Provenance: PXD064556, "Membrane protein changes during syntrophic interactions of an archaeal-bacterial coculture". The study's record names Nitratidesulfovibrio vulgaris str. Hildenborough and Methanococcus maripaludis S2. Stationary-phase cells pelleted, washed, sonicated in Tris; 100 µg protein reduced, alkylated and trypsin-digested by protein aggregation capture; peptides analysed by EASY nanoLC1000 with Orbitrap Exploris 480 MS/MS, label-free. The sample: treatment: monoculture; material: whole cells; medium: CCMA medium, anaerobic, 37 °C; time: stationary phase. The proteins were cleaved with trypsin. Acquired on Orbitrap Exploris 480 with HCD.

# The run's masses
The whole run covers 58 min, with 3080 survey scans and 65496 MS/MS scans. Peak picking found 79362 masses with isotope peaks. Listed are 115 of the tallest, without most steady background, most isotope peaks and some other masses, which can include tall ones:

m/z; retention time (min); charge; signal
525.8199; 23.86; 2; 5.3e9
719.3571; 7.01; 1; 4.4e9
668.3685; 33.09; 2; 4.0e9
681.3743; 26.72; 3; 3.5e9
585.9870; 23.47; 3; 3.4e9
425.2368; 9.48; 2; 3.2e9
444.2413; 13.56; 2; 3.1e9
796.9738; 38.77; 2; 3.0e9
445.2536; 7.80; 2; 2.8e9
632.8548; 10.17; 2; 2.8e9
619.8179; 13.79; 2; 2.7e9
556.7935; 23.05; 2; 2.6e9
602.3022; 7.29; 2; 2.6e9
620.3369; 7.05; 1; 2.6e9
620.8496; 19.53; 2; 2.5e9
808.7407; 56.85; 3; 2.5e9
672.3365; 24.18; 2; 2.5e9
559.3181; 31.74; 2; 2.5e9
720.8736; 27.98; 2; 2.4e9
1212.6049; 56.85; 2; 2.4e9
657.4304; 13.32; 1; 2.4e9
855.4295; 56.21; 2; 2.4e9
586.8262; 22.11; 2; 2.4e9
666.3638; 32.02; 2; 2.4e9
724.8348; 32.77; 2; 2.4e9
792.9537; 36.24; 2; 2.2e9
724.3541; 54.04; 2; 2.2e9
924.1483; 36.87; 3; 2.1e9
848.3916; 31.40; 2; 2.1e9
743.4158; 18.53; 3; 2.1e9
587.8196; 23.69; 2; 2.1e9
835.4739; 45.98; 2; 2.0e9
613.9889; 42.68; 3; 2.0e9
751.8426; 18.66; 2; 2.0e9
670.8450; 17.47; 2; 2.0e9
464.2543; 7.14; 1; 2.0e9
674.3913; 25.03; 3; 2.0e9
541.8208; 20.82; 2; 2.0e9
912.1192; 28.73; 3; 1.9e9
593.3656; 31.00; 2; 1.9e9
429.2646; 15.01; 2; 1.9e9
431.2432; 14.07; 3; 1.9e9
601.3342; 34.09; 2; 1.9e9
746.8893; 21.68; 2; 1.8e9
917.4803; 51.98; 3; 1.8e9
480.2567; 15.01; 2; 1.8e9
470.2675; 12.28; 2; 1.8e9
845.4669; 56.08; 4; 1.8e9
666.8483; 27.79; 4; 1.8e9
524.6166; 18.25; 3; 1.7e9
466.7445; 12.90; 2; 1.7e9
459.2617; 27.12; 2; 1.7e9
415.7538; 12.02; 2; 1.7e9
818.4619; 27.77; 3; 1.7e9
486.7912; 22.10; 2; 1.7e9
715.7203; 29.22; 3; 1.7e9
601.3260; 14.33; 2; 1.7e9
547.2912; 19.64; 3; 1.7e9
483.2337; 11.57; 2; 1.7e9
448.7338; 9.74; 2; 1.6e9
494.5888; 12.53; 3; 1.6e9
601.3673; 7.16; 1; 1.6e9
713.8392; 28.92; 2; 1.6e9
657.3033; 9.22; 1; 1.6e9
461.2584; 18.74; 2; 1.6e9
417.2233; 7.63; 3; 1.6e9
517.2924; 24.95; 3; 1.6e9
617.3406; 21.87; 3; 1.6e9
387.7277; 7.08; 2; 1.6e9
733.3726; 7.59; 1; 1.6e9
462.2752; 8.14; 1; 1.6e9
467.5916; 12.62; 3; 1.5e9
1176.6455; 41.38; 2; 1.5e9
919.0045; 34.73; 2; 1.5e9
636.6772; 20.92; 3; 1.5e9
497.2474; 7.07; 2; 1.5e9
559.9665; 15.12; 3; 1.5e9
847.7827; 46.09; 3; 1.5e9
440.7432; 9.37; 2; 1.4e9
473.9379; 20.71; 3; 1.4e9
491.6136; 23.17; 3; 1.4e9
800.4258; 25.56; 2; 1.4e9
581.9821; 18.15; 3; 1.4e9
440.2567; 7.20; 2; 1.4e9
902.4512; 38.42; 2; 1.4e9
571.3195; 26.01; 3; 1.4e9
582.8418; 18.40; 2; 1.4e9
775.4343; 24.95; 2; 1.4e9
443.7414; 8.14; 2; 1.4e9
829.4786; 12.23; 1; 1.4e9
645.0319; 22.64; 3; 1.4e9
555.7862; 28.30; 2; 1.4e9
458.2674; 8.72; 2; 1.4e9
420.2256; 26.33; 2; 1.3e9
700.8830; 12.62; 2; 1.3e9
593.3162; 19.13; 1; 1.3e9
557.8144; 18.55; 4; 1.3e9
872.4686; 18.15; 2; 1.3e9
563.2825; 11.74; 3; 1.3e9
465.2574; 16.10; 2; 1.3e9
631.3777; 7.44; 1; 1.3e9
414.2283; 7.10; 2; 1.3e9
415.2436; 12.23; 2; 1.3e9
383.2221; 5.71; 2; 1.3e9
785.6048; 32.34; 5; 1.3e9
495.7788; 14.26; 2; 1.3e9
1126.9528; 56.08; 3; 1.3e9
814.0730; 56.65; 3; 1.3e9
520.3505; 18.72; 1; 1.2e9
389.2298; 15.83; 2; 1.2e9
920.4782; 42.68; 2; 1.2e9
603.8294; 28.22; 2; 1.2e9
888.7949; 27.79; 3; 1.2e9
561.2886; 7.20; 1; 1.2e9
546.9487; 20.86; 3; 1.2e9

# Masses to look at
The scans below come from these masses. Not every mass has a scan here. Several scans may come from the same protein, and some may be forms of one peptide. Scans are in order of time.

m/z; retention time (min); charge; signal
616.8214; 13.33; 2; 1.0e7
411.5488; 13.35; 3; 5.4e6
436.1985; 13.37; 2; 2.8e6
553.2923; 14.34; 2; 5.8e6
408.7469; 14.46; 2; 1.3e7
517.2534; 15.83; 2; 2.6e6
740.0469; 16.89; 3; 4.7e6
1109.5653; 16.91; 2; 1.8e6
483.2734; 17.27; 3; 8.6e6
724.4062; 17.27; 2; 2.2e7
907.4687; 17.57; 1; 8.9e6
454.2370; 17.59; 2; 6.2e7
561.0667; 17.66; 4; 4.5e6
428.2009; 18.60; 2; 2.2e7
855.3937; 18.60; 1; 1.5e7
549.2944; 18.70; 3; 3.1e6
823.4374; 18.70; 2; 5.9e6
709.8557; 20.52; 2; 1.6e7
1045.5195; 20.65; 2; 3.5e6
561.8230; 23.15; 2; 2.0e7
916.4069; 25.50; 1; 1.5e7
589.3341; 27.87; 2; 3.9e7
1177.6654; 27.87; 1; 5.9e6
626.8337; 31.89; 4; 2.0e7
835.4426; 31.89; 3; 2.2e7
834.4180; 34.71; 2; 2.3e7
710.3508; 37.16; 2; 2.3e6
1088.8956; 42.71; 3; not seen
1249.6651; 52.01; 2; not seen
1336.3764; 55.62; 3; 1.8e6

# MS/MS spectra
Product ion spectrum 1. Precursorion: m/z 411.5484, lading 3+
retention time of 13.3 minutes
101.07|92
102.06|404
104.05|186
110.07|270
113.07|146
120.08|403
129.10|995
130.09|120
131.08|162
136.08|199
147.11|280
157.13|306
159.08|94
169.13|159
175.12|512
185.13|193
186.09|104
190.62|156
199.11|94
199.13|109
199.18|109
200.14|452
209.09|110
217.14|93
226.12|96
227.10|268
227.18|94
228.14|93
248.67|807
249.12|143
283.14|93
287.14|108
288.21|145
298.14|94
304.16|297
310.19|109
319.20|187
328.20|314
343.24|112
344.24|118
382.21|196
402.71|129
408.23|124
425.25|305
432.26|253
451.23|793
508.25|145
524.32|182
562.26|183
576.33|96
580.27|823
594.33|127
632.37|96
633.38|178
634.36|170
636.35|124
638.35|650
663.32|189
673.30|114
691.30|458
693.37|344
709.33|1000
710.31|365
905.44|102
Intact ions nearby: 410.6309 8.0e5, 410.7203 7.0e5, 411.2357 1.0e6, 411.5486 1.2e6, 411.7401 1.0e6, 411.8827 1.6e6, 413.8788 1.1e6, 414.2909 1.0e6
Interpretation: AKQPVEEFER
Estimated probability: 99%
Fragment annotation:
Imm-Q 101.07
Imm-E 102.06
Imm-F 120.08
y(1) 175.12
b(2) 200.14
y(3)++ 226.12
y(2)-NH3 287.14
y(2) 304.16
b(3)-H2O 310.19
b(3) 328.20
b(4)-NH3 408.23
b(4) 425.25
y(3) 451.23
y(8)-H2O++ 508.25
b(5) 524.32
y(4)-H2O 562.26
y(4) 580.27
y(5)-H2O 691.30
y(5) 709.33
y(7) 905.44

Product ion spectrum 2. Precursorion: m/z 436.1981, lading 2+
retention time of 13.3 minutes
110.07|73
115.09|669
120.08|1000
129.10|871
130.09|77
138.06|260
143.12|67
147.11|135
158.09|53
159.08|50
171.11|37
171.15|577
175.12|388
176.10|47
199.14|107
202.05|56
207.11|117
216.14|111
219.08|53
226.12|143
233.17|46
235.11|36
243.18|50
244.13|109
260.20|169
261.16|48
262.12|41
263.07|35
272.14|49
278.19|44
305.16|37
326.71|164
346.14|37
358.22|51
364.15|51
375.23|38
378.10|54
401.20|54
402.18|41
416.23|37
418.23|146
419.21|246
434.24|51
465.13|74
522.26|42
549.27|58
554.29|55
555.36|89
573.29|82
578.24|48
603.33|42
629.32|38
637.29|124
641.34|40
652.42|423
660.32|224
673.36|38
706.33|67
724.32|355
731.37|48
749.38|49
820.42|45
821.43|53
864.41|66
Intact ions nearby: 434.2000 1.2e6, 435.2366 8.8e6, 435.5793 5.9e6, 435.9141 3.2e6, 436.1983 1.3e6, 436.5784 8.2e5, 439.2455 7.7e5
Interpretation: FSDM[Oxidation]DIK
Estimated probability: 99%
Fragment annotation:
Imm-F 120.08
y(1)-H2O 129.10
y(1)-NH3 130.09
y(1) 147.11
a(2) 207.11
b(2) 235.11
y(2) 260.20
y(3) 375.23
internal DM[Oxidation]D 378.10
internal SDM[Oxidation]D 465.13
y(4) 522.26
y(5)-CH4SO 573.29
y(5) 637.29
y(6)-CH4SO 660.32
y(6) 724.32

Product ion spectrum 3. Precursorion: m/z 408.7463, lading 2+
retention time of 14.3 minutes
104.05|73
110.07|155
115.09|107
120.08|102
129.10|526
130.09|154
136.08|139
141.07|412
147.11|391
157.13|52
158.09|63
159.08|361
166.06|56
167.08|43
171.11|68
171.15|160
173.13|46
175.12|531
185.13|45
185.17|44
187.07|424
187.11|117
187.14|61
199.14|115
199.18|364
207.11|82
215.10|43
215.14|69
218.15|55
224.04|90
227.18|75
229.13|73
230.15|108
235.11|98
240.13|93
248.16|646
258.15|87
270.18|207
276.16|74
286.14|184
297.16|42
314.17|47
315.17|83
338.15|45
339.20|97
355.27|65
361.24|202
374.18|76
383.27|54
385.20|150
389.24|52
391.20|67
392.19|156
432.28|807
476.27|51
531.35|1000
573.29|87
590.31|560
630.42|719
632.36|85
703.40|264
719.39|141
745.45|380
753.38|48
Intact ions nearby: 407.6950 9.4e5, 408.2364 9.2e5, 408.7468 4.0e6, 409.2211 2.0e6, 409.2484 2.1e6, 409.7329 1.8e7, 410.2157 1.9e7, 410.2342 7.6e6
Interpretation: EGVK[Acetyl]LTK
Estimated probability: 80%
Could also be: LINSLEK (confidence 10%)
The fragments do not clearly separate these candidates.
Fragment annotation (best match):
y(1)-H2O 129.10
y(1)-NH3 130.09
y(1) 147.11
a(2) 159.08
b(2) 187.07
y(2)-H2O 230.15
y(2) 248.16
a(3) 258.15
b(3) 286.14
y(3) 361.24
y(4) 531.35
y(5) 630.42

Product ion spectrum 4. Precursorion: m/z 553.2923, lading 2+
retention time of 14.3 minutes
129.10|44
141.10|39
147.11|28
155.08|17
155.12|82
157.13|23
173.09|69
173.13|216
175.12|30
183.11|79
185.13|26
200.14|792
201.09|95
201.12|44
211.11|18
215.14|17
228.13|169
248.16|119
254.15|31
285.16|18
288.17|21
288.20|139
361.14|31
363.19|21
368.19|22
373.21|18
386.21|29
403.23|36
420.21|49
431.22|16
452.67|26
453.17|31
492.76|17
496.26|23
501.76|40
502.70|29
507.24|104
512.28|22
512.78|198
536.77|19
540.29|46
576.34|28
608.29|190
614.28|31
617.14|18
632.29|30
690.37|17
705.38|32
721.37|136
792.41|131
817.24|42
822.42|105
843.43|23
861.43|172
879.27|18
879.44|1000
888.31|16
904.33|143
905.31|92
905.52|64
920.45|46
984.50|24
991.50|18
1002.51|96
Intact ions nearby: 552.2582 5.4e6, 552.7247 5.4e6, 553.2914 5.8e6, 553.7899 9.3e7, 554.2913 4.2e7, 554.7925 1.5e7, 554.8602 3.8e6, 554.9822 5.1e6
Interpretation: AELSESTLQK
Estimated probability: 90%
Fragment annotation:
y(1)-H2O 129.10
y(1) 147.11
a(2) 173.09
b(2) 201.09
y(5) 576.34
y(6) 705.38
y(7) 792.41
Likely also present: NIGTLTSGDTK, 2+, precursor 553.79. Ions: b(2) 228.13, y(2) 248.16, b(3) 285.16, y(3) 363.19, b(4) 386.21, y(4) 420.21, y(5) 507.24, y(6) 608.29, y(7) 721.37, y(8) 822.42, y(9) 879.44

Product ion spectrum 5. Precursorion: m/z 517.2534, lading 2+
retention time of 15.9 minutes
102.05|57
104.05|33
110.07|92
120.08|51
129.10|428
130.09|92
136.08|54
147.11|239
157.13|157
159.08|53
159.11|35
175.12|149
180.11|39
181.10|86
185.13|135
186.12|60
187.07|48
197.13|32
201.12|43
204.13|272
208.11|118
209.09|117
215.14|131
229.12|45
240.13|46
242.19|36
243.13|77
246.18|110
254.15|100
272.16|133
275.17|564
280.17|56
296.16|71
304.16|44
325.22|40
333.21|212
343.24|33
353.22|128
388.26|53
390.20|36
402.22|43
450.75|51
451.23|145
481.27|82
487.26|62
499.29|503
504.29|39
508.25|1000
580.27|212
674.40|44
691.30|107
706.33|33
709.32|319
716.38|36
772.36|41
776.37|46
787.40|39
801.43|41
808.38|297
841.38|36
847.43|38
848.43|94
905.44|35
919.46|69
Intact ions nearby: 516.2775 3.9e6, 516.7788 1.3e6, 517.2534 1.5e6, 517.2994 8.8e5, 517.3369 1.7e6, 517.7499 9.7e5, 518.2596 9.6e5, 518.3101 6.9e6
Compared with scan 1, this peptide measures about 199.13 Da lighter. Recurring here: scan 1's y(1), y(2), y(3), y(4), y(5) and y(7).
Interpretation: QPVEEFER
Estimated probability: 99%
Fragment annotation:
Imm-E 102.05
Imm-F 120.08
y(1) 175.12
b(2)-H2O 208.11
b(2)-NH3 209.09
y(2) 304.16
y(3) 451.23
prec-H2O++ 508.25
y(4) 580.27
y(5)-H2O 691.30
y(5) 709.32
y(6) 808.38
b(7)-H2O 841.38
y(7) 905.44

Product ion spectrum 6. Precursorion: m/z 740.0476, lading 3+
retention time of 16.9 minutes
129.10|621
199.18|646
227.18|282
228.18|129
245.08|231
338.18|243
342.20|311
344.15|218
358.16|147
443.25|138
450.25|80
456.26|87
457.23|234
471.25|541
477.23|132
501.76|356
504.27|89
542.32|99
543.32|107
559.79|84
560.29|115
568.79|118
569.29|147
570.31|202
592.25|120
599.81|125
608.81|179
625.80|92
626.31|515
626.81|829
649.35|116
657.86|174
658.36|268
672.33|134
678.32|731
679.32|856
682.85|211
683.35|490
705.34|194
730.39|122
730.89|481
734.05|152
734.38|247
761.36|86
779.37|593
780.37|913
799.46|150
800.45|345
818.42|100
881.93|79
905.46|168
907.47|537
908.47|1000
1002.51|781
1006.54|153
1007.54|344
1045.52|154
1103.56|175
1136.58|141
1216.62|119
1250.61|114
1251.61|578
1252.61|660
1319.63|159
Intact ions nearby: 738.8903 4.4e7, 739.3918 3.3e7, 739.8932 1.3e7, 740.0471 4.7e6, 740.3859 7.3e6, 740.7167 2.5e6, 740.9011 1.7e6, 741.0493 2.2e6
Interpretation: KNNVSEKVSETPSILDNSEK
Estimated probability: 99%
Fragment annotation:
y(1)-H2O 129.10
b(8)++ 450.25
b(4) 456.26
y(4) 477.23
y(9)++ 501.76
y(5) 592.25
b(11)-H2O++ 599.81
b(11)++ 608.81
b(6) 672.33
y(6) 705.34
prec-H2O+++ 734.05
prec-NH3+++ 734.38
y(7) 818.42
y(16)++ 881.93
y(8) 905.46
y(9) 1002.51
y(19)++ 1045.52
y(10) 1103.56
b(11) 1216.62
y(12) 1319.63
Likely also present: IIDEVKTPQDRY, 2+, precursor 738.89. Ions: b(2) 227.18, y(2) 338.18, b(3) 342.20, b(4) 471.25, b(5) 570.31, y(5) 678.32, y(6) 779.37, b(7) 799.46, y(7) 907.47, y(8) 1006.54

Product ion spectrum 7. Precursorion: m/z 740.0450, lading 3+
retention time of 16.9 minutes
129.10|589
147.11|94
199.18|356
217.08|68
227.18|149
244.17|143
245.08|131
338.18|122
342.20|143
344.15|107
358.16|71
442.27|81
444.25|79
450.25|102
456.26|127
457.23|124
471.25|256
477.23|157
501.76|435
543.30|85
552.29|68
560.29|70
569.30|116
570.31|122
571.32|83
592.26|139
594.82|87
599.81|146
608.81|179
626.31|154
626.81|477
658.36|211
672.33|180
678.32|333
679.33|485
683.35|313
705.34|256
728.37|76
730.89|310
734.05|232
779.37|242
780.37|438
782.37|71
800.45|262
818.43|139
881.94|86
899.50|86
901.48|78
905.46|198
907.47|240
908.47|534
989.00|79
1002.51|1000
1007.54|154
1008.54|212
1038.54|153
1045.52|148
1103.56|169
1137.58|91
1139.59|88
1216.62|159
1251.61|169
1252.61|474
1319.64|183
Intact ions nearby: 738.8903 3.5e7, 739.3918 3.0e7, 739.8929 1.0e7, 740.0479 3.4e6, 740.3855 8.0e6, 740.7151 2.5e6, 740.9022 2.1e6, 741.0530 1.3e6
Same precursor as scan 6 and at about the same time. Shared peaks include that scan's y(7), y(8), y(9), y(9)++, y(10), y(12), y(16)++ and y(19)++.
Interpretation: KNNVSEKVSETPSILDNSEK
Estimated probability: 99%
Fragment annotation:
y(1)-H2O 129.10
y(1) 147.11
internal VSEK 444.25
b(8)++ 450.25
b(4) 456.26
y(4) 477.23
y(9)++ 501.76
y(10)++ 552.29
y(5) 592.26
b(11)-H2O++ 599.81
b(11)++ 608.81
b(6) 672.33
y(6) 705.34
prec-H2O+++ 734.05
y(7) 818.43
y(16)++ 881.94
b(8) 899.50
y(8) 905.46
y(9) 1002.51
y(19)++ 1045.52
y(10) 1103.56
b(11) 1216.62
y(12) 1319.64
Likely also present: IIDEVKTPQDRY, 2+, precursor 738.89. Ions: b(2) 227.18, y(2) 338.18, b(3) 342.20, b(4) 471.25, y(5) 678.32, y(6) 779.37, y(7) 907.47, b(10) 1139.59

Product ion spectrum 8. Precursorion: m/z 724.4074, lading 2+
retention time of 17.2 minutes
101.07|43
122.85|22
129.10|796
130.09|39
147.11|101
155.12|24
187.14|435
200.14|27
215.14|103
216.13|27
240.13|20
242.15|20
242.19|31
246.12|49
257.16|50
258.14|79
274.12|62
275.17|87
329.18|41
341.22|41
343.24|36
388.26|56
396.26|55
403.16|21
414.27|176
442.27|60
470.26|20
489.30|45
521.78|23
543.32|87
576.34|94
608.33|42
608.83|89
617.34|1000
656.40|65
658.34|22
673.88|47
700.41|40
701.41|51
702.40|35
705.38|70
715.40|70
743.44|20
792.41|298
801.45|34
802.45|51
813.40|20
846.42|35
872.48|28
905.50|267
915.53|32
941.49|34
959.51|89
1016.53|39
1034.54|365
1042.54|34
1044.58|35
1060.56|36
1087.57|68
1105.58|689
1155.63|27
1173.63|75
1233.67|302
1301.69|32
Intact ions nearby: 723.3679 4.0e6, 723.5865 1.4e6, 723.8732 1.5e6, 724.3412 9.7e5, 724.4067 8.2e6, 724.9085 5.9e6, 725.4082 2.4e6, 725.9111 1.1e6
Relative to scan 4, the neutral mass is about 342.23 Da heavier. The peaks in common include that scan's y(1), y(5), y(6) and y(7). Moved by the same mass: that scan's b(2) to 543.32 (b(5) here).
Interpretation: TIKAELSESTLQK
Estimated probability: 99%
Fragment annotation:
Imm-Q 101.07
y(1)-H2O 129.10
y(1)-NH3 130.09
y(1) 147.11
a(2) 187.14
internal KA 200.14
b(2) 215.14
internal LQ 242.15
internal IK 242.19
y(2)-H2O 257.16
y(2)-NH3 258.14
y(2) 275.17
internal KAE 329.18
b(3) 343.24
y(3) 388.26
b(4)-H2O 396.26
b(4) 414.27
internal IKAE 442.27
y(4) 489.30
b(10)-H2O++ 521.78
b(5) 543.32
y(5) 576.34
y(11)-H2O++ 608.33
y(11)-NH3++ 608.83
y(11)++ 617.34
b(6) 656.40
y(12)++ 673.88
y(6) 705.38
prec-H2O++ 715.40
b(7) 743.44
y(7) 792.41
b(8) 872.48
y(8) 905.50
b(9)-H2O 941.49
b(9) 959.51
y(9)-H2O 1016.53
y(9) 1034.54
b(10)-H2O 1042.54
b(10) 1060.56
y(10)-H2O 1087.57
y(10) 1105.58
b(11)-H2O 1155.63
b(11) 1173.63
y(11) 1233.67
b(12) 1301.69

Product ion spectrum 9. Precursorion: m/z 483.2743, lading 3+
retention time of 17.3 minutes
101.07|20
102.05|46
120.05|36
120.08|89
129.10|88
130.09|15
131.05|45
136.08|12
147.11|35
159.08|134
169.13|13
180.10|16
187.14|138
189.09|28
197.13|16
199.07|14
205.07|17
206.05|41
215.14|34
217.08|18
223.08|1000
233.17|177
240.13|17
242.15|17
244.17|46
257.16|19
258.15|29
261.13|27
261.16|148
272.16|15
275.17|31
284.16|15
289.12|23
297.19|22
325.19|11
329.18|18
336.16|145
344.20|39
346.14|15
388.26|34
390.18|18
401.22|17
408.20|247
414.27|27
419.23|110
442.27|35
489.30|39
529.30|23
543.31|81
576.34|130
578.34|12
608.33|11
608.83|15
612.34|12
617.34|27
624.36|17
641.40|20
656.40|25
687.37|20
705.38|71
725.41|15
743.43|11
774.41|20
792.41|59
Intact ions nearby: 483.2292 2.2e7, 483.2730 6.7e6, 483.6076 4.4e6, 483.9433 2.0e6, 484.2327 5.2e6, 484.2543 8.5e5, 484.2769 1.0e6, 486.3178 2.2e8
The same neutral mass as scan 8, in a different charge state and at about the same time. Shared peaks include scan 8's y(1), y(2), y(3), y(4), y(5), y(6), y(7) and y(11)++.
Interpretation: TIKAELSESTLQK
Estimated probability: 99%
Fragment annotation:
Imm-Q 101.07
Imm-E 102.05
y(1)-H2O 129.10
y(1)-NH3 130.09
y(1) 147.11
a(2) 187.14
b(2)-H2O 197.13
b(2) 215.14
y(2)-H2O 257.16
y(2)-NH3 258.15
b(5)++ 272.16
y(2) 275.17
internal KAE 329.18
y(3) 388.26
b(4) 414.27
internal IKAE 442.27
y(4) 489.30
b(5) 543.31
y(5) 576.34
y(11)-H2O++ 608.33
y(11)-H2O++ 13C 608.83
y(11)++ 617.34
b(6) 656.40
y(6)-H2O 687.37
y(6) 705.38
b(7) 743.43
y(7)-H2O 774.41
y(7) 792.41

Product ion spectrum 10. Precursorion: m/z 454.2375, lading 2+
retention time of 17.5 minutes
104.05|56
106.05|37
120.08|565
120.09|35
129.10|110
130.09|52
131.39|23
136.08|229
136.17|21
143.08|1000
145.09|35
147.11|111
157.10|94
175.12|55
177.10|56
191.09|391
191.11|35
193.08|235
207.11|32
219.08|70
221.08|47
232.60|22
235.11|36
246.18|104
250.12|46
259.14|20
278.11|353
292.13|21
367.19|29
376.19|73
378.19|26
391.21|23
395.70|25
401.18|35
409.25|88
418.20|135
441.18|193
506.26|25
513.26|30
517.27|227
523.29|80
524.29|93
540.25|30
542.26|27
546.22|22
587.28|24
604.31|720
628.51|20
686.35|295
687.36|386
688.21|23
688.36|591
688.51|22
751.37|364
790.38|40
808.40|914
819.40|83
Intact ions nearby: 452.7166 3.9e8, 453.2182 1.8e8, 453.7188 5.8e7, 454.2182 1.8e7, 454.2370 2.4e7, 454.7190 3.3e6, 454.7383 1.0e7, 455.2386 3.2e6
Interpretation: VGFSVNER
Estimated probability: 99%
Fragment annotation:
Imm-F 120.08
a(2) 129.10
b(2) 157.10
y(1) 175.12
internal FS-CO 207.11
internal FS 235.11
y(4)++ 259.14
internal GFS 292.13
y(6)-H2O++ 367.19
y(6)++ 376.19
y(7)-H2O++ 395.70
y(3)-NH3 401.18
y(3) 418.20
y(4) 517.27
b(6)-NH3 587.28
b(6) 604.31
y(6) 751.37
y(7)-H2O 790.38
y(7) 808.40

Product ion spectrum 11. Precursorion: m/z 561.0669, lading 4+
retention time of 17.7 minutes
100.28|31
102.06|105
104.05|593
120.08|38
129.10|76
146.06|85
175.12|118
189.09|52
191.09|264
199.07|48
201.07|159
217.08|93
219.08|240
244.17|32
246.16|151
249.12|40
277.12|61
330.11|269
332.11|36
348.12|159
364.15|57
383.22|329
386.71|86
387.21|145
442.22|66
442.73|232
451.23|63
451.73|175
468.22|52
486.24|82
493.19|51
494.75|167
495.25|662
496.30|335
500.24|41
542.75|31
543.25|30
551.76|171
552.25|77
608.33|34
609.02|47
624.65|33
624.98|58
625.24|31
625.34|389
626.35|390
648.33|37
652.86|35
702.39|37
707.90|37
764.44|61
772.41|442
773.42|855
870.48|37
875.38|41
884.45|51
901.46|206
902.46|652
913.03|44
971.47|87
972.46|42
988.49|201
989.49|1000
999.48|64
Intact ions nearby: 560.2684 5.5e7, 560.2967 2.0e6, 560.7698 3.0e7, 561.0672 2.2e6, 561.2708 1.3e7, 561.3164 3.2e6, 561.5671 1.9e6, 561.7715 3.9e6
Interpretation: no reliable match
A peptide near this m/z would explain some peaks: MSEFEIHAR, 2+, precursor 560.27. Ions: y(1) 175.12, b(2) 219.08, y(2) 246.16, b(3) 348.12, y(3) 383.22, y(4) 496.30, y(5) 625.34, y(6) 772.41, y(7) 901.46, y(8) 988.49

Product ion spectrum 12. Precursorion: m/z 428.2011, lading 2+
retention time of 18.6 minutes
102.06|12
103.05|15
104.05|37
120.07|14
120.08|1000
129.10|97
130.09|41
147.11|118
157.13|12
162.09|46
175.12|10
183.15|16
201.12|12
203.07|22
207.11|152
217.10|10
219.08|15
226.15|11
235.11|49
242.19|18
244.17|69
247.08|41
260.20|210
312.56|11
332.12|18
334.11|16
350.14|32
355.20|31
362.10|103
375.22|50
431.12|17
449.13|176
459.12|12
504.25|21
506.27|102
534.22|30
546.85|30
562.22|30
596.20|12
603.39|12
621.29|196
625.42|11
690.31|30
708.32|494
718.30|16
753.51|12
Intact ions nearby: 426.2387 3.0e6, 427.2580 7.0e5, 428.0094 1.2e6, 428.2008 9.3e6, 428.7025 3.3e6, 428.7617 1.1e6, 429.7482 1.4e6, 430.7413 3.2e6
Against scan 2, the neutral mass is about 15.99 Da lighter. Recurring here: scan 2's b(2), y(1), y(2) and y(3). Moved by the same mass: that scan's y(4) to 506.27, y(5) to 621.29, y(6) to 708.32.
Interpretation: FSDMDIK
Estimated probability: 99%
Fragment annotation:
Imm-M 104.05
Imm-F 120.08
y(1)-H2O 129.10
y(1)-NH3 130.09
y(1) 147.11
internal SD 203.07
a(2) 207.11
b(2)-H2O 217.10
internal DM-CO 219.08
b(2) 235.11
y(2)-H2O 242.19
internal DM 247.08
y(2) 260.20
b(3)-H2O 332.12
internal SDM 334.11
b(3) 350.14
internal DMD 362.10
y(3) 375.22
internal SDMD 449.13
y(4) 506.27
b(5) 596.20
y(5) 621.29
y(6)-H2O 690.31
y(6) 708.32

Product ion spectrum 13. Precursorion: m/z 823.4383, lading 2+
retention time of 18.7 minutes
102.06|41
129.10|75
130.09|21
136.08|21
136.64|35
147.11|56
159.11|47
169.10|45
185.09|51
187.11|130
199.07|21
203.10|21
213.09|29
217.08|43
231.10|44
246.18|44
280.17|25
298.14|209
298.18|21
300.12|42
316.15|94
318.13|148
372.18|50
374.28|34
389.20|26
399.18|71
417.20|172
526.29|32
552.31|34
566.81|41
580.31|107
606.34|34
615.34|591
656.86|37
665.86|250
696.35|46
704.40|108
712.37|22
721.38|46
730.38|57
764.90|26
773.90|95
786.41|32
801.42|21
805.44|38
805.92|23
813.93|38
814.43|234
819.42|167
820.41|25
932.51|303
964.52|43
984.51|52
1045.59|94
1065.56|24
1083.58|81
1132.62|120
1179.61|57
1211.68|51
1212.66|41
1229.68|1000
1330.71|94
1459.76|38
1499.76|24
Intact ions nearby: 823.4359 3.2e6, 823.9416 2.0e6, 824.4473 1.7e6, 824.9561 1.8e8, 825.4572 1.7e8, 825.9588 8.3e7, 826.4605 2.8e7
Interpretation: VSETPSILDNSEKVK
Estimated probability: 99%
Fragment annotation:
Imm-E 102.06
y(1)-H2O 129.10
y(1)-NH3 130.09
y(1) 147.11
a(2) 159.11
b(2)-H2O 169.10
internal PS 185.09
b(2) 187.11
internal SE-H2O 199.07
internal ET-CO 203.10
internal ET-H2O 213.09
internal SE 217.08
internal ET 231.10
y(2) 246.18
internal PSI-H2O 280.17
b(3)-H2O 298.14
internal PSI 298.18
internal SET-H2O 300.12
b(3) 316.15
internal SET 318.13
y(3) 374.28
a(4) 389.20
b(4)-H2O 399.18
b(4) 417.20
internal PSILD 526.29
y(10)++ 566.81
y(11)-H2O++ 606.34
y(11)++ 615.34
y(12)-H2O++ 656.86
y(12)++ 665.86
b(7)-H2O 696.35
y(6) 704.40
y(13)-H2O++ 721.38
y(13)++ 730.38
y(14)-H2O++ 764.90
y(14)++ 773.90
prec-H2O++ 814.43
y(7) 819.42
y(8) 932.51
y(9) 1045.59
y(10) 1132.62
y(11)-H2O 1211.68
y(11)-NH3 1212.66
y(11) 1229.68
y(13) 1459.76
b(14) 1499.76

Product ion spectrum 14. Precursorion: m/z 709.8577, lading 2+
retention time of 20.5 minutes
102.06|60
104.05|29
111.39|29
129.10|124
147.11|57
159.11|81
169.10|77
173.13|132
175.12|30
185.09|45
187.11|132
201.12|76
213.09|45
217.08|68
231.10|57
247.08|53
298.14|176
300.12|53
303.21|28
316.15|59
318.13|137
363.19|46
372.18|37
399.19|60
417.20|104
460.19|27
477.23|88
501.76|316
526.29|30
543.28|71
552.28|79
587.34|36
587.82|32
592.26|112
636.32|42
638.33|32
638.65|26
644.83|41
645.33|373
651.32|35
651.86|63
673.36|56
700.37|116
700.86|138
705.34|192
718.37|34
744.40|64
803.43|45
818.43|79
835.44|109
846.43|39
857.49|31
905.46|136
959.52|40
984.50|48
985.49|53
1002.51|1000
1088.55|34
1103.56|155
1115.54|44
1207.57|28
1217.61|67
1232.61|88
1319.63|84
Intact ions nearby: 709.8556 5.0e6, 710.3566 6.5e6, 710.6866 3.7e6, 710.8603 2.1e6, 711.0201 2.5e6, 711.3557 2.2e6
Against scan 13, this peptide measures about 227.16 Da lighter. Shared peaks include scan 13's b(2), b(3), b(4) and y(1). Shifted by that mass: that scan's y(6) to 477.23 (y(4) here), y(7) to 592.26 (y(5) here), y(8) to 705.34 (y(6) here), y(9) to 818.43 (y(7) here), y(10) to 905.46 (y(8) here).
Interpretation: VSETPSILDNSEK
Estimated probability: 99%
Fragment annotation:
Imm-E 102.06
y(1)-H2O 129.10
y(1) 147.11
a(2) 159.11
b(2)-H2O 169.10
internal SI-CO 173.13
internal PS 185.09
b(2) 187.11
internal SI 201.12
internal ET-H2O 213.09
internal SE 217.08
internal ET 231.10
b(3)-H2O 298.14
internal SET-H2O 300.12
b(3) 316.15
internal SET 318.13
y(3) 363.19
b(4)-H2O 399.19
b(4) 417.20
y(4) 477.23
y(9)++ 501.76
internal PSILD 526.29
y(10)-H2O++ 543.28
y(10)++ 552.28
y(5) 592.26
y(12)-H2O++ 651.32
y(6) 705.34
y(7) 818.43
y(8) 905.46
y(9)-H2O 984.50
y(9)-NH3 985.49
y(9) 1002.51
y(10) 1103.56
y(11) 1232.61
y(12) 1319.63
Likely also present: MDVNPPDKM[Oxidation]VELAGNAGQVK, 3+, precursor 710.35. Ions: b(2) 247.08, b(4) 460.19, y(7) 673.36, y(8) 744.40, y(9) 857.49

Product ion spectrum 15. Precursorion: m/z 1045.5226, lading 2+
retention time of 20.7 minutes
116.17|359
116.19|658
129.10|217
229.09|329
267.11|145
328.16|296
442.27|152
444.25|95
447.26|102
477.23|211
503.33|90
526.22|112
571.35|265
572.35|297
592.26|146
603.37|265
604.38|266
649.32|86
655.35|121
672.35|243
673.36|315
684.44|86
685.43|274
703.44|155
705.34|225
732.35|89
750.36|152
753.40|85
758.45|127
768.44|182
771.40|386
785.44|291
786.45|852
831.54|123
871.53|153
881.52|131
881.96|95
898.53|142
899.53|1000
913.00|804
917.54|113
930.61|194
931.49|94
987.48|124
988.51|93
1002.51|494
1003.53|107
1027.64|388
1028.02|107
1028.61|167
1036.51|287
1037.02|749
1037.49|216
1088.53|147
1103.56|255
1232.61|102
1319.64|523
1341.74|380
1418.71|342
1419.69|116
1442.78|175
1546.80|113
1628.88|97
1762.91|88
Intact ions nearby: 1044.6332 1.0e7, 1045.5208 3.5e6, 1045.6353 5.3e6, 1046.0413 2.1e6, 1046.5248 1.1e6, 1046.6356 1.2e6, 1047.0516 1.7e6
Against scan 7, this peptide measures about 128.08 Da lighter. Recurring here: scan 7's y(4), y(5), y(6), y(9), y(10) and y(12). Shifted by that mass: that scan's b(8) to 771.40 (b(7) here), b(11) to 1088.53 (b(10) here).
Interpretation: NNVSEKVSETPSILDNSEK
Estimated probability: 99%
Fragment annotation:
y(1)-H2O 129.10
b(2) 229.09
b(3) 328.16
y(4) 477.23
b(5)-H2O 526.22
y(5) 592.26
y(6) 705.34
b(7)-H2O 753.40
b(7) 771.40
y(17)++ 931.49
b(9) 987.48
y(18)++ 988.51
y(9) 1002.51
prec-H2O++ 1036.51
b(10) 1088.53
y(10) 1103.56
y(11) 1232.61
y(12) 1319.64
y(13) 1418.71
y(14) 1546.80
Likely also present: EHPVWTPEVKQDVVTQAK, 2+, precursor 1046.05. Ions: b(2) 267.11, y(4) 447.26, b(5) 649.32, b(6) 750.36, y(12) 1341.74, y(13) 1442.78

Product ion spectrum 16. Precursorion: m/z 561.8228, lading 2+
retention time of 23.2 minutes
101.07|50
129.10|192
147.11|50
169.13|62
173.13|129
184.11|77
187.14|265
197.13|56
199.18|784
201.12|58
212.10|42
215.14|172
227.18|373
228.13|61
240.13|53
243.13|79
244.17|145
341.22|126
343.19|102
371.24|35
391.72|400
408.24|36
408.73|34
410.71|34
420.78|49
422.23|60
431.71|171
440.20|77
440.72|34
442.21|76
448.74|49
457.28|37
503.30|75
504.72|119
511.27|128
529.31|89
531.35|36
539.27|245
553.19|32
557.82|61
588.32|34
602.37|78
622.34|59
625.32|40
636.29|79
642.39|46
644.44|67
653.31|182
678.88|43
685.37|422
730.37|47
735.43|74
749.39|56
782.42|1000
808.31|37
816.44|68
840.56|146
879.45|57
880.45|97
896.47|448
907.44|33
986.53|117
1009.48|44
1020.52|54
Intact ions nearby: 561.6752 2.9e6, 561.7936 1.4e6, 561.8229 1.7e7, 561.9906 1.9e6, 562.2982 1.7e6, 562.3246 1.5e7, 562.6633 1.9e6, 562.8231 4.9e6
Interpretation: LINPPMNVPK
Estimated probability: 99%
Fragment annotation:
y(1)-H2O 129.10
y(1) 147.11
internal VP-CO 169.13
internal NP-CO 184.11
internal VP 197.13
a(2) 199.18
internal NP 212.10
b(2) 227.18
internal IN 228.13
y(2) 244.17
b(3) 341.22
y(6)++ 343.19
y(7)++ 391.72
internal NPPM 440.20
internal PMNV 442.21
y(8)++ 448.74
y(4) 457.28
internal PPMNV 539.27
y(5) 588.32
y(6) 685.37
y(7) 782.42
y(8)-NH3 879.45
y(8) 896.47
Likely also present: SEKEQKIPVIVATLK, 3+, precursor 561.68. Ions: y(5) 531.35, y(6) 644.44, b(6) 730.37, y(8) 840.56

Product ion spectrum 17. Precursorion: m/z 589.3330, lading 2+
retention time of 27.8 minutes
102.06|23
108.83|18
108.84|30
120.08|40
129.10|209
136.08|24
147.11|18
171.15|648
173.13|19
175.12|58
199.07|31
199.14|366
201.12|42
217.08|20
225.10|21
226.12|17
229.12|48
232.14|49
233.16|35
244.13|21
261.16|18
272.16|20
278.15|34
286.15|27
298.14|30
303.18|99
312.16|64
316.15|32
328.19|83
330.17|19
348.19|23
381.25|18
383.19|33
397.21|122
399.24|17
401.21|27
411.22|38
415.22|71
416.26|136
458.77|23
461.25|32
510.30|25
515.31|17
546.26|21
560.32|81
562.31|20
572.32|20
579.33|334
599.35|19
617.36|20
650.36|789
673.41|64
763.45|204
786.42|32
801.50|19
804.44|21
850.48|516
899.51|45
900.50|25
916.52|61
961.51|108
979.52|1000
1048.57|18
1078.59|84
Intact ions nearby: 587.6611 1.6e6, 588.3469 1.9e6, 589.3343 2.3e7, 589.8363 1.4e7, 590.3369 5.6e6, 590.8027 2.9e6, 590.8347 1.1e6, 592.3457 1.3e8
Interpretation: VVESIAYLAGR
Estimated probability: 99%
Fragment annotation:
Imm-E 102.06
Imm-Y 136.08
a(2) 171.15
internal SI-CO 173.13
y(1) 175.12
internal ES-H2O 199.07
b(2) 199.14
internal SI 201.12
internal ES 217.08
internal VE 229.12
y(2) 232.14
internal SIA 272.16
y(3)-NH3 286.15
internal VES-H2O 298.14
y(3) 303.18
internal VES 316.15
b(3) 328.19
internal IAY 348.19
b(4)-H2O 397.21
y(4)-NH3 399.24
internal ESIA 401.21
b(4) 415.22
y(4) 416.26
b(5)-H2O 510.30
y(5) 579.33
b(6) 599.35
y(6) 650.36
y(7) 763.45
y(8) 850.48
y(9)-H2O 961.51
y(9) 979.52
y(10) 1078.59

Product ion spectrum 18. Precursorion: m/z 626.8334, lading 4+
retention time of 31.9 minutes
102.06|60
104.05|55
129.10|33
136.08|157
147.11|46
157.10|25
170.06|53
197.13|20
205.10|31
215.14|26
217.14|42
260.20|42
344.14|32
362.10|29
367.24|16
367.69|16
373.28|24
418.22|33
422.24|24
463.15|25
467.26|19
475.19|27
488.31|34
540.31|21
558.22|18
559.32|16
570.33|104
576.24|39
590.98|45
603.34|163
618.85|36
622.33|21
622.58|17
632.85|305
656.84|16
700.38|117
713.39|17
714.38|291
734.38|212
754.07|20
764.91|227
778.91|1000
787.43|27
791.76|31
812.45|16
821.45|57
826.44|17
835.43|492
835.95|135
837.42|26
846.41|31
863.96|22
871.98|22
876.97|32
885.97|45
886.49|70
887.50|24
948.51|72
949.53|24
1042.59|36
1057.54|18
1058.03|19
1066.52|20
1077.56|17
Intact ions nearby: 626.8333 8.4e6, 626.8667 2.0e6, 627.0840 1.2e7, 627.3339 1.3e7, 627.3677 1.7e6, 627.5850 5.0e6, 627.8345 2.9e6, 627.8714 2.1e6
Interpretation: MITRPGRPGIQGYEITMDDLIK
Estimated probability: 99%
Fragment annotation:
Imm-E 102.06
Imm-M 104.05
y(1)-H2O 129.10
Imm-Y 136.08
y(1) 147.11
internal IT-H2O 197.13
internal IT 215.14
a(2) 217.14
y(2) 260.20
internal DDL 344.14
internal MDD 362.10
y(6)++ 367.69
y(3) 373.28
y(7)++ 418.22
b(12)+++ 422.24
internal TMDD 463.15
internal MDDL 475.19
y(4) 488.31
b(10)++ 540.31
b(16)+++ 590.98
y(5) 603.34
prec-H2O++++ 622.33
prec-NH3++++ 622.58
b(12)++ 632.85
b(13)++ 714.38
y(6) 734.38
y(20)+++ 754.07
b(14)++ 778.91
y(21)+++ 791.76
b(7) 812.45
b(15)-H2O++ 826.44
y(7) 835.43
b(16)-H2O++ 876.97
b(16)++ 885.97
y(8) 948.51
b(19)++ 1066.52
y(9) 1077.56
Likely also present: LPGVVDIAGNLGK, 2+, precursor 626.87. Ions: b(4) 367.24, y(6) 559.32, y(8) 787.43, y(11) 1042.59

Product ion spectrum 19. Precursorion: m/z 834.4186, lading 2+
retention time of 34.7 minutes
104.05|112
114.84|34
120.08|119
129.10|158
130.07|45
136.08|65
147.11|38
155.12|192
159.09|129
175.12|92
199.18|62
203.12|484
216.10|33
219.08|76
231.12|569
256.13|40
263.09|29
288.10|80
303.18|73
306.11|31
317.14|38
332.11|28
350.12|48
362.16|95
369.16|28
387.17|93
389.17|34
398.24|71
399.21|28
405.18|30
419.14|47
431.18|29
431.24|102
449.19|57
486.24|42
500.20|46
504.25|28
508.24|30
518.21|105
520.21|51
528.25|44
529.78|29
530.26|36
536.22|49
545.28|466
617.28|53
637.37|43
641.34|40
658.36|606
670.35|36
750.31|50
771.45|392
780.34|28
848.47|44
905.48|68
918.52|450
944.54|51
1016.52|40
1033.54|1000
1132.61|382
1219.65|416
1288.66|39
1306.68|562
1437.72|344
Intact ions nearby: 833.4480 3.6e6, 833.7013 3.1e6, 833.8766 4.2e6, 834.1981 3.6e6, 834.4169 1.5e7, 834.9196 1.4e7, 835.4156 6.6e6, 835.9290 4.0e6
Interpretation: VMMSSVDFIINQQR
Estimated probability: 99%
Fragment annotation:
Imm-M 104.05
Imm-F 120.08
y(1) 175.12
a(2) 203.12
internal MS 219.08
b(2) 231.12
internal MSS-H2O 288.10
y(2) 303.18
internal MSS 306.11
internal MMS-H2O 332.11
internal MMS 350.12
b(3) 362.16
internal SSVD 389.17
internal MSSV 405.18
b(4)-H2O 431.18
y(3) 431.24
b(4) 449.19
b(5)-H2O 518.21
y(4)-NH3 528.25
b(5) 536.22
y(4) 545.28
b(6)-H2O 617.28
y(5)-NH3 641.34
y(5) 658.36
y(6) 771.45
y(7) 918.52
y(8)-NH3 1016.52
y(8) 1033.54
y(9) 1132.61
y(10) 1219.65
y(11)-H2O 1288.66
y(11) 1306.68
y(12) 1437.72
Likely also present: M[Oxidation]VEEIKPDFIVYIGPNPAAPGPK, 3+, precursor 833.44. Ions: y(1) 147.11, y(4) 398.24, y(7) 637.37, y(9) 848.47, y(10) 905.48

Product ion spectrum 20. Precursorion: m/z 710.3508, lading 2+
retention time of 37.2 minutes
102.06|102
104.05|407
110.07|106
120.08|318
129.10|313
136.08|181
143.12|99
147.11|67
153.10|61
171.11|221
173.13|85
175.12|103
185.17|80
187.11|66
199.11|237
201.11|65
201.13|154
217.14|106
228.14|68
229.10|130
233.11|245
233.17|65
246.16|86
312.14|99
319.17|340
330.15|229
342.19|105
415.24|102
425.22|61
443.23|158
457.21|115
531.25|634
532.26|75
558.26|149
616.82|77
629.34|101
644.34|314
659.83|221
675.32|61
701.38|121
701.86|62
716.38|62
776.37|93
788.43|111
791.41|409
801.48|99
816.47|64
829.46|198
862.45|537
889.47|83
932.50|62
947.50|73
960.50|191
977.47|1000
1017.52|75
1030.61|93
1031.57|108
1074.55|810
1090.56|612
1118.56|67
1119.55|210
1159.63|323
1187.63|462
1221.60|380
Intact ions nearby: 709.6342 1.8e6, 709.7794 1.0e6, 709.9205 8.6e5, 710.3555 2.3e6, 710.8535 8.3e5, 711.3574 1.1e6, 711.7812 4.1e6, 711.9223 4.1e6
Interpretation: TPMLDAFLPDGSR
Estimated probability: 99%
Fragment annotation:
Imm-M 104.05
Imm-F 120.08
a(2) 171.11
y(1) 175.12
b(2) 199.11
b(3)-H2O 312.14
y(3) 319.17
b(3) 330.15
internal PML 342.19
a(4) 415.24
b(4)-H2O 425.22
b(4) 443.23
internal PMLD 457.21
y(5) 531.25
b(5) 558.26
y(6) 644.34
y(12)++ 659.83
internal PMLDAF 675.32
b(7) 776.37
y(7) 791.41
y(8) 862.45
y(9) 977.47
y(10) 1090.56
y(11) 1221.60
Likely also present: VREMISIMGGIVD, 2+, precursor 710.38. Ions: y(2) 233.11, b(6) 716.38, b(7) 829.46, b(8) 960.50, b(9) 1017.52, b(10) 1074.55, b(11) 1187.63

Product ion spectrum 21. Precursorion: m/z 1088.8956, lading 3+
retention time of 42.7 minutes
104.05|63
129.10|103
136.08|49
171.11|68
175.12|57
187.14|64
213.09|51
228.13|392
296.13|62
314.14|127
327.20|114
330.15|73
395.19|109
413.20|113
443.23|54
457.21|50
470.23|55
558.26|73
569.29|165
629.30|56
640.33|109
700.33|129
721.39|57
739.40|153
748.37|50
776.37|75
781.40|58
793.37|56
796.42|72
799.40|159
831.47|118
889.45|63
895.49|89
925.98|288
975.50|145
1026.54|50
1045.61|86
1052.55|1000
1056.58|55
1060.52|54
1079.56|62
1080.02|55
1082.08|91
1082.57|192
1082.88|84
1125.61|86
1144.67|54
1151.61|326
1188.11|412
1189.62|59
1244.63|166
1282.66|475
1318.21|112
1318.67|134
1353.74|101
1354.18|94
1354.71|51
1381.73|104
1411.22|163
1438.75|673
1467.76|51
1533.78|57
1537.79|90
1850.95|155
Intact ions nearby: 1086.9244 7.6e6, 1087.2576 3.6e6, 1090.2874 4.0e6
Interpretation: TPMLDAFLPDGSRVNATMSDVTLGGNTITIR at M+1
Estimated probability: 90%
Fragment annotation:
Imm-M 104.05
a(2) 171.11
y(1) 175.12
internal LGG 228.13
b(3) 330.15
b(4) 443.23
internal PMLD 457.21
b(5) 558.26
b(6) 629.30
y(14)++ 739.40
a(7) 748.37
b(7) 776.37
y(15)-NH3++ 781.40
b(15)-NH3++ 799.40
y(8) 831.47
b(8) 889.45
y(10) 1045.61
y(21)++ 1082.08
prec-NH3+++ 1082.88
y(11) 1144.67
y(23)++ 1188.11
y(24)++ 1244.63
y(27)++ 1411.22
y(28)++ 1467.76

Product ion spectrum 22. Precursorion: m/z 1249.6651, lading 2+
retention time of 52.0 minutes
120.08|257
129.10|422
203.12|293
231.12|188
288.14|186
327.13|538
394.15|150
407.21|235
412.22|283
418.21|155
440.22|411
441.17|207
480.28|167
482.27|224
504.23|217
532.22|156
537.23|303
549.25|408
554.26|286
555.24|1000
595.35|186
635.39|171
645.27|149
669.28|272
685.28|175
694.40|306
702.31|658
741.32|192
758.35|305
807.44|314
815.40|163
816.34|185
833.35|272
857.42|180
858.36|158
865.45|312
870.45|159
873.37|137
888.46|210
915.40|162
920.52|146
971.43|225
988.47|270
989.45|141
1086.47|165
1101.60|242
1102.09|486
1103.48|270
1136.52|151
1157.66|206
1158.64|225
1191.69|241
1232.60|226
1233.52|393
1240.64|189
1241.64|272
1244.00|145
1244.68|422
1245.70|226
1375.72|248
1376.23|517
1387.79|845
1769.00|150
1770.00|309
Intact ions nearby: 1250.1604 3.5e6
Interpretation: not identified

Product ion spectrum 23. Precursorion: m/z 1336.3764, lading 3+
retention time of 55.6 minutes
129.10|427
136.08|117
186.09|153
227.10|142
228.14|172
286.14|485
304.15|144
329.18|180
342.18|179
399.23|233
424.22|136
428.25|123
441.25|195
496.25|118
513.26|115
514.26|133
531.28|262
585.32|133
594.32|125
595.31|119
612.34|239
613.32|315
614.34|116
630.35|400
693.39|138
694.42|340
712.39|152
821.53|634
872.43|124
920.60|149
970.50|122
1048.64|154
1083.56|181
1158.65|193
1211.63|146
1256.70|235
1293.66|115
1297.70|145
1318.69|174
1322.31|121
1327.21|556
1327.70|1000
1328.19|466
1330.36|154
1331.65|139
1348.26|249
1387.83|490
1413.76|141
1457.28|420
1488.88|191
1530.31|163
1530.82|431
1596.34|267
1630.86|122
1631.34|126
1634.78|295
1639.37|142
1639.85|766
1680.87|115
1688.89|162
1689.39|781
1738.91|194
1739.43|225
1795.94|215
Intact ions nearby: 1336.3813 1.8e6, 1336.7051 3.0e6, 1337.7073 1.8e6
Interpretation: not identified

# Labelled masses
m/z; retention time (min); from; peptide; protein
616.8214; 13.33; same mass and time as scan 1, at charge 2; AKQPVEEFER; Type II secretion system protein putative subunit 1 (Q6M177)
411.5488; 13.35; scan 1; AKQPVEEFER; Type II secretion system protein putative subunit 1 (Q6M177)
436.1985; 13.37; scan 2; FSDM[Oxidation]DIK; Type II secretion system protein putative subunit 1 (Q6M177)
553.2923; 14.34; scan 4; AELSESTLQK; Type II secretion system protein putative subunit 1 (Q6M177)
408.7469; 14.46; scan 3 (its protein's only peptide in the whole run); EGVK[Acetyl]LTK (uncertain); fadD, if the peptide is right (rests on one peptide)
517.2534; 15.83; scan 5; QPVEEFER; Type II secretion system protein putative subunit 1 (Q6M177)
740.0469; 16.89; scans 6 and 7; KNNVSEKVSETPSILDNSEK; Type II secretion system protein putative subunit 1 (Q6M177)
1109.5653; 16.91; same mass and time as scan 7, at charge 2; KNNVSEKVSETPSILDNSEK; Type II secretion system protein putative subunit 1 (Q6M177)
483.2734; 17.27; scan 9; TIKAELSESTLQK; Type II secretion system protein putative subunit 1 (Q6M177)
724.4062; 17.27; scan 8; TIKAELSESTLQK; Type II secretion system protein putative subunit 1 (Q6M177)
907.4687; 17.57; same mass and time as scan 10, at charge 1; VGFSVNER; Type II secretion system protein putative subunit 1 (Q6M177)
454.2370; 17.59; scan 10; VGFSVNER; Type II secretion system protein putative subunit 1 (Q6M177)
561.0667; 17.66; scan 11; unknown; -
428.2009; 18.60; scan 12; FSDMDIK; Type II secretion system protein putative subunit 1 (Q6M177)
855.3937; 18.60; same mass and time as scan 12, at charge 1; FSDMDIK; Type II secretion system protein putative subunit 1 (Q6M177)
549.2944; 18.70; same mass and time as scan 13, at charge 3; VSETPSILDNSEKVK; Type II secretion system protein putative subunit 1 (Q6M177)
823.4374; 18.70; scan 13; VSETPSILDNSEKVK; Type II secretion system protein putative subunit 1 (Q6M177)
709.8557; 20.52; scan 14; VSETPSILDNSEK; Type II secretion system protein putative subunit 1 (Q6M177)
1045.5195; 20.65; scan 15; NNVSEKVSETPSILDNSEK; Type II secretion system protein putative subunit 1 (Q6M177)
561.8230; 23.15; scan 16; LINPPMNVPK; Type II secretion system protein putative subunit 1 (Q6M177)
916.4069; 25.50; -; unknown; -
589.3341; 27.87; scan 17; VVESIAYLAGR; Type II secretion system protein putative subunit 1 (Q6M177)
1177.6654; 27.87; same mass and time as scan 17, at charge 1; VVESIAYLAGR; Type II secretion system protein putative subunit 1 (Q6M177)
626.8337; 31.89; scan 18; MITRPGRPGIQGYEITMDDLIK; Type II secretion system protein putative subunit 1 (Q6M177)
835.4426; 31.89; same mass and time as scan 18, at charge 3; MITRPGRPGIQGYEITMDDLIK; Type II secretion system protein putative subunit 1 (Q6M177)
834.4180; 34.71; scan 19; VMMSSVDFIINQQR; Type II secretion system protein putative subunit 1 (Q6M177)
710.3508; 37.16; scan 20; TPMLDAFLPDGSR; Type II secretion system protein putative subunit 1 (Q6M177)
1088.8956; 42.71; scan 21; TPMLDAFLPDGSRVNATMSDVTLGGNTITIR at M+1; Type II secretion system protein putative subunit 1 (Q6M177)
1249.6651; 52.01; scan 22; unknown; -
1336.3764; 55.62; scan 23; unknown; -

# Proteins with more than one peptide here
- Scans 1, 2, 4, 5, 6, 7, 8, 9, 10, 12, 13, 14, 15, 16, 17, 18, 19, 20 and 21: 16 peptides of Type II secretion system protein putative subunit 1 (MMP0040, Q6M177). These scans cover residues 19-40, 46-63, 110-129, 215-225, 231-261, 348-369 and 419-442 of its 549 residues.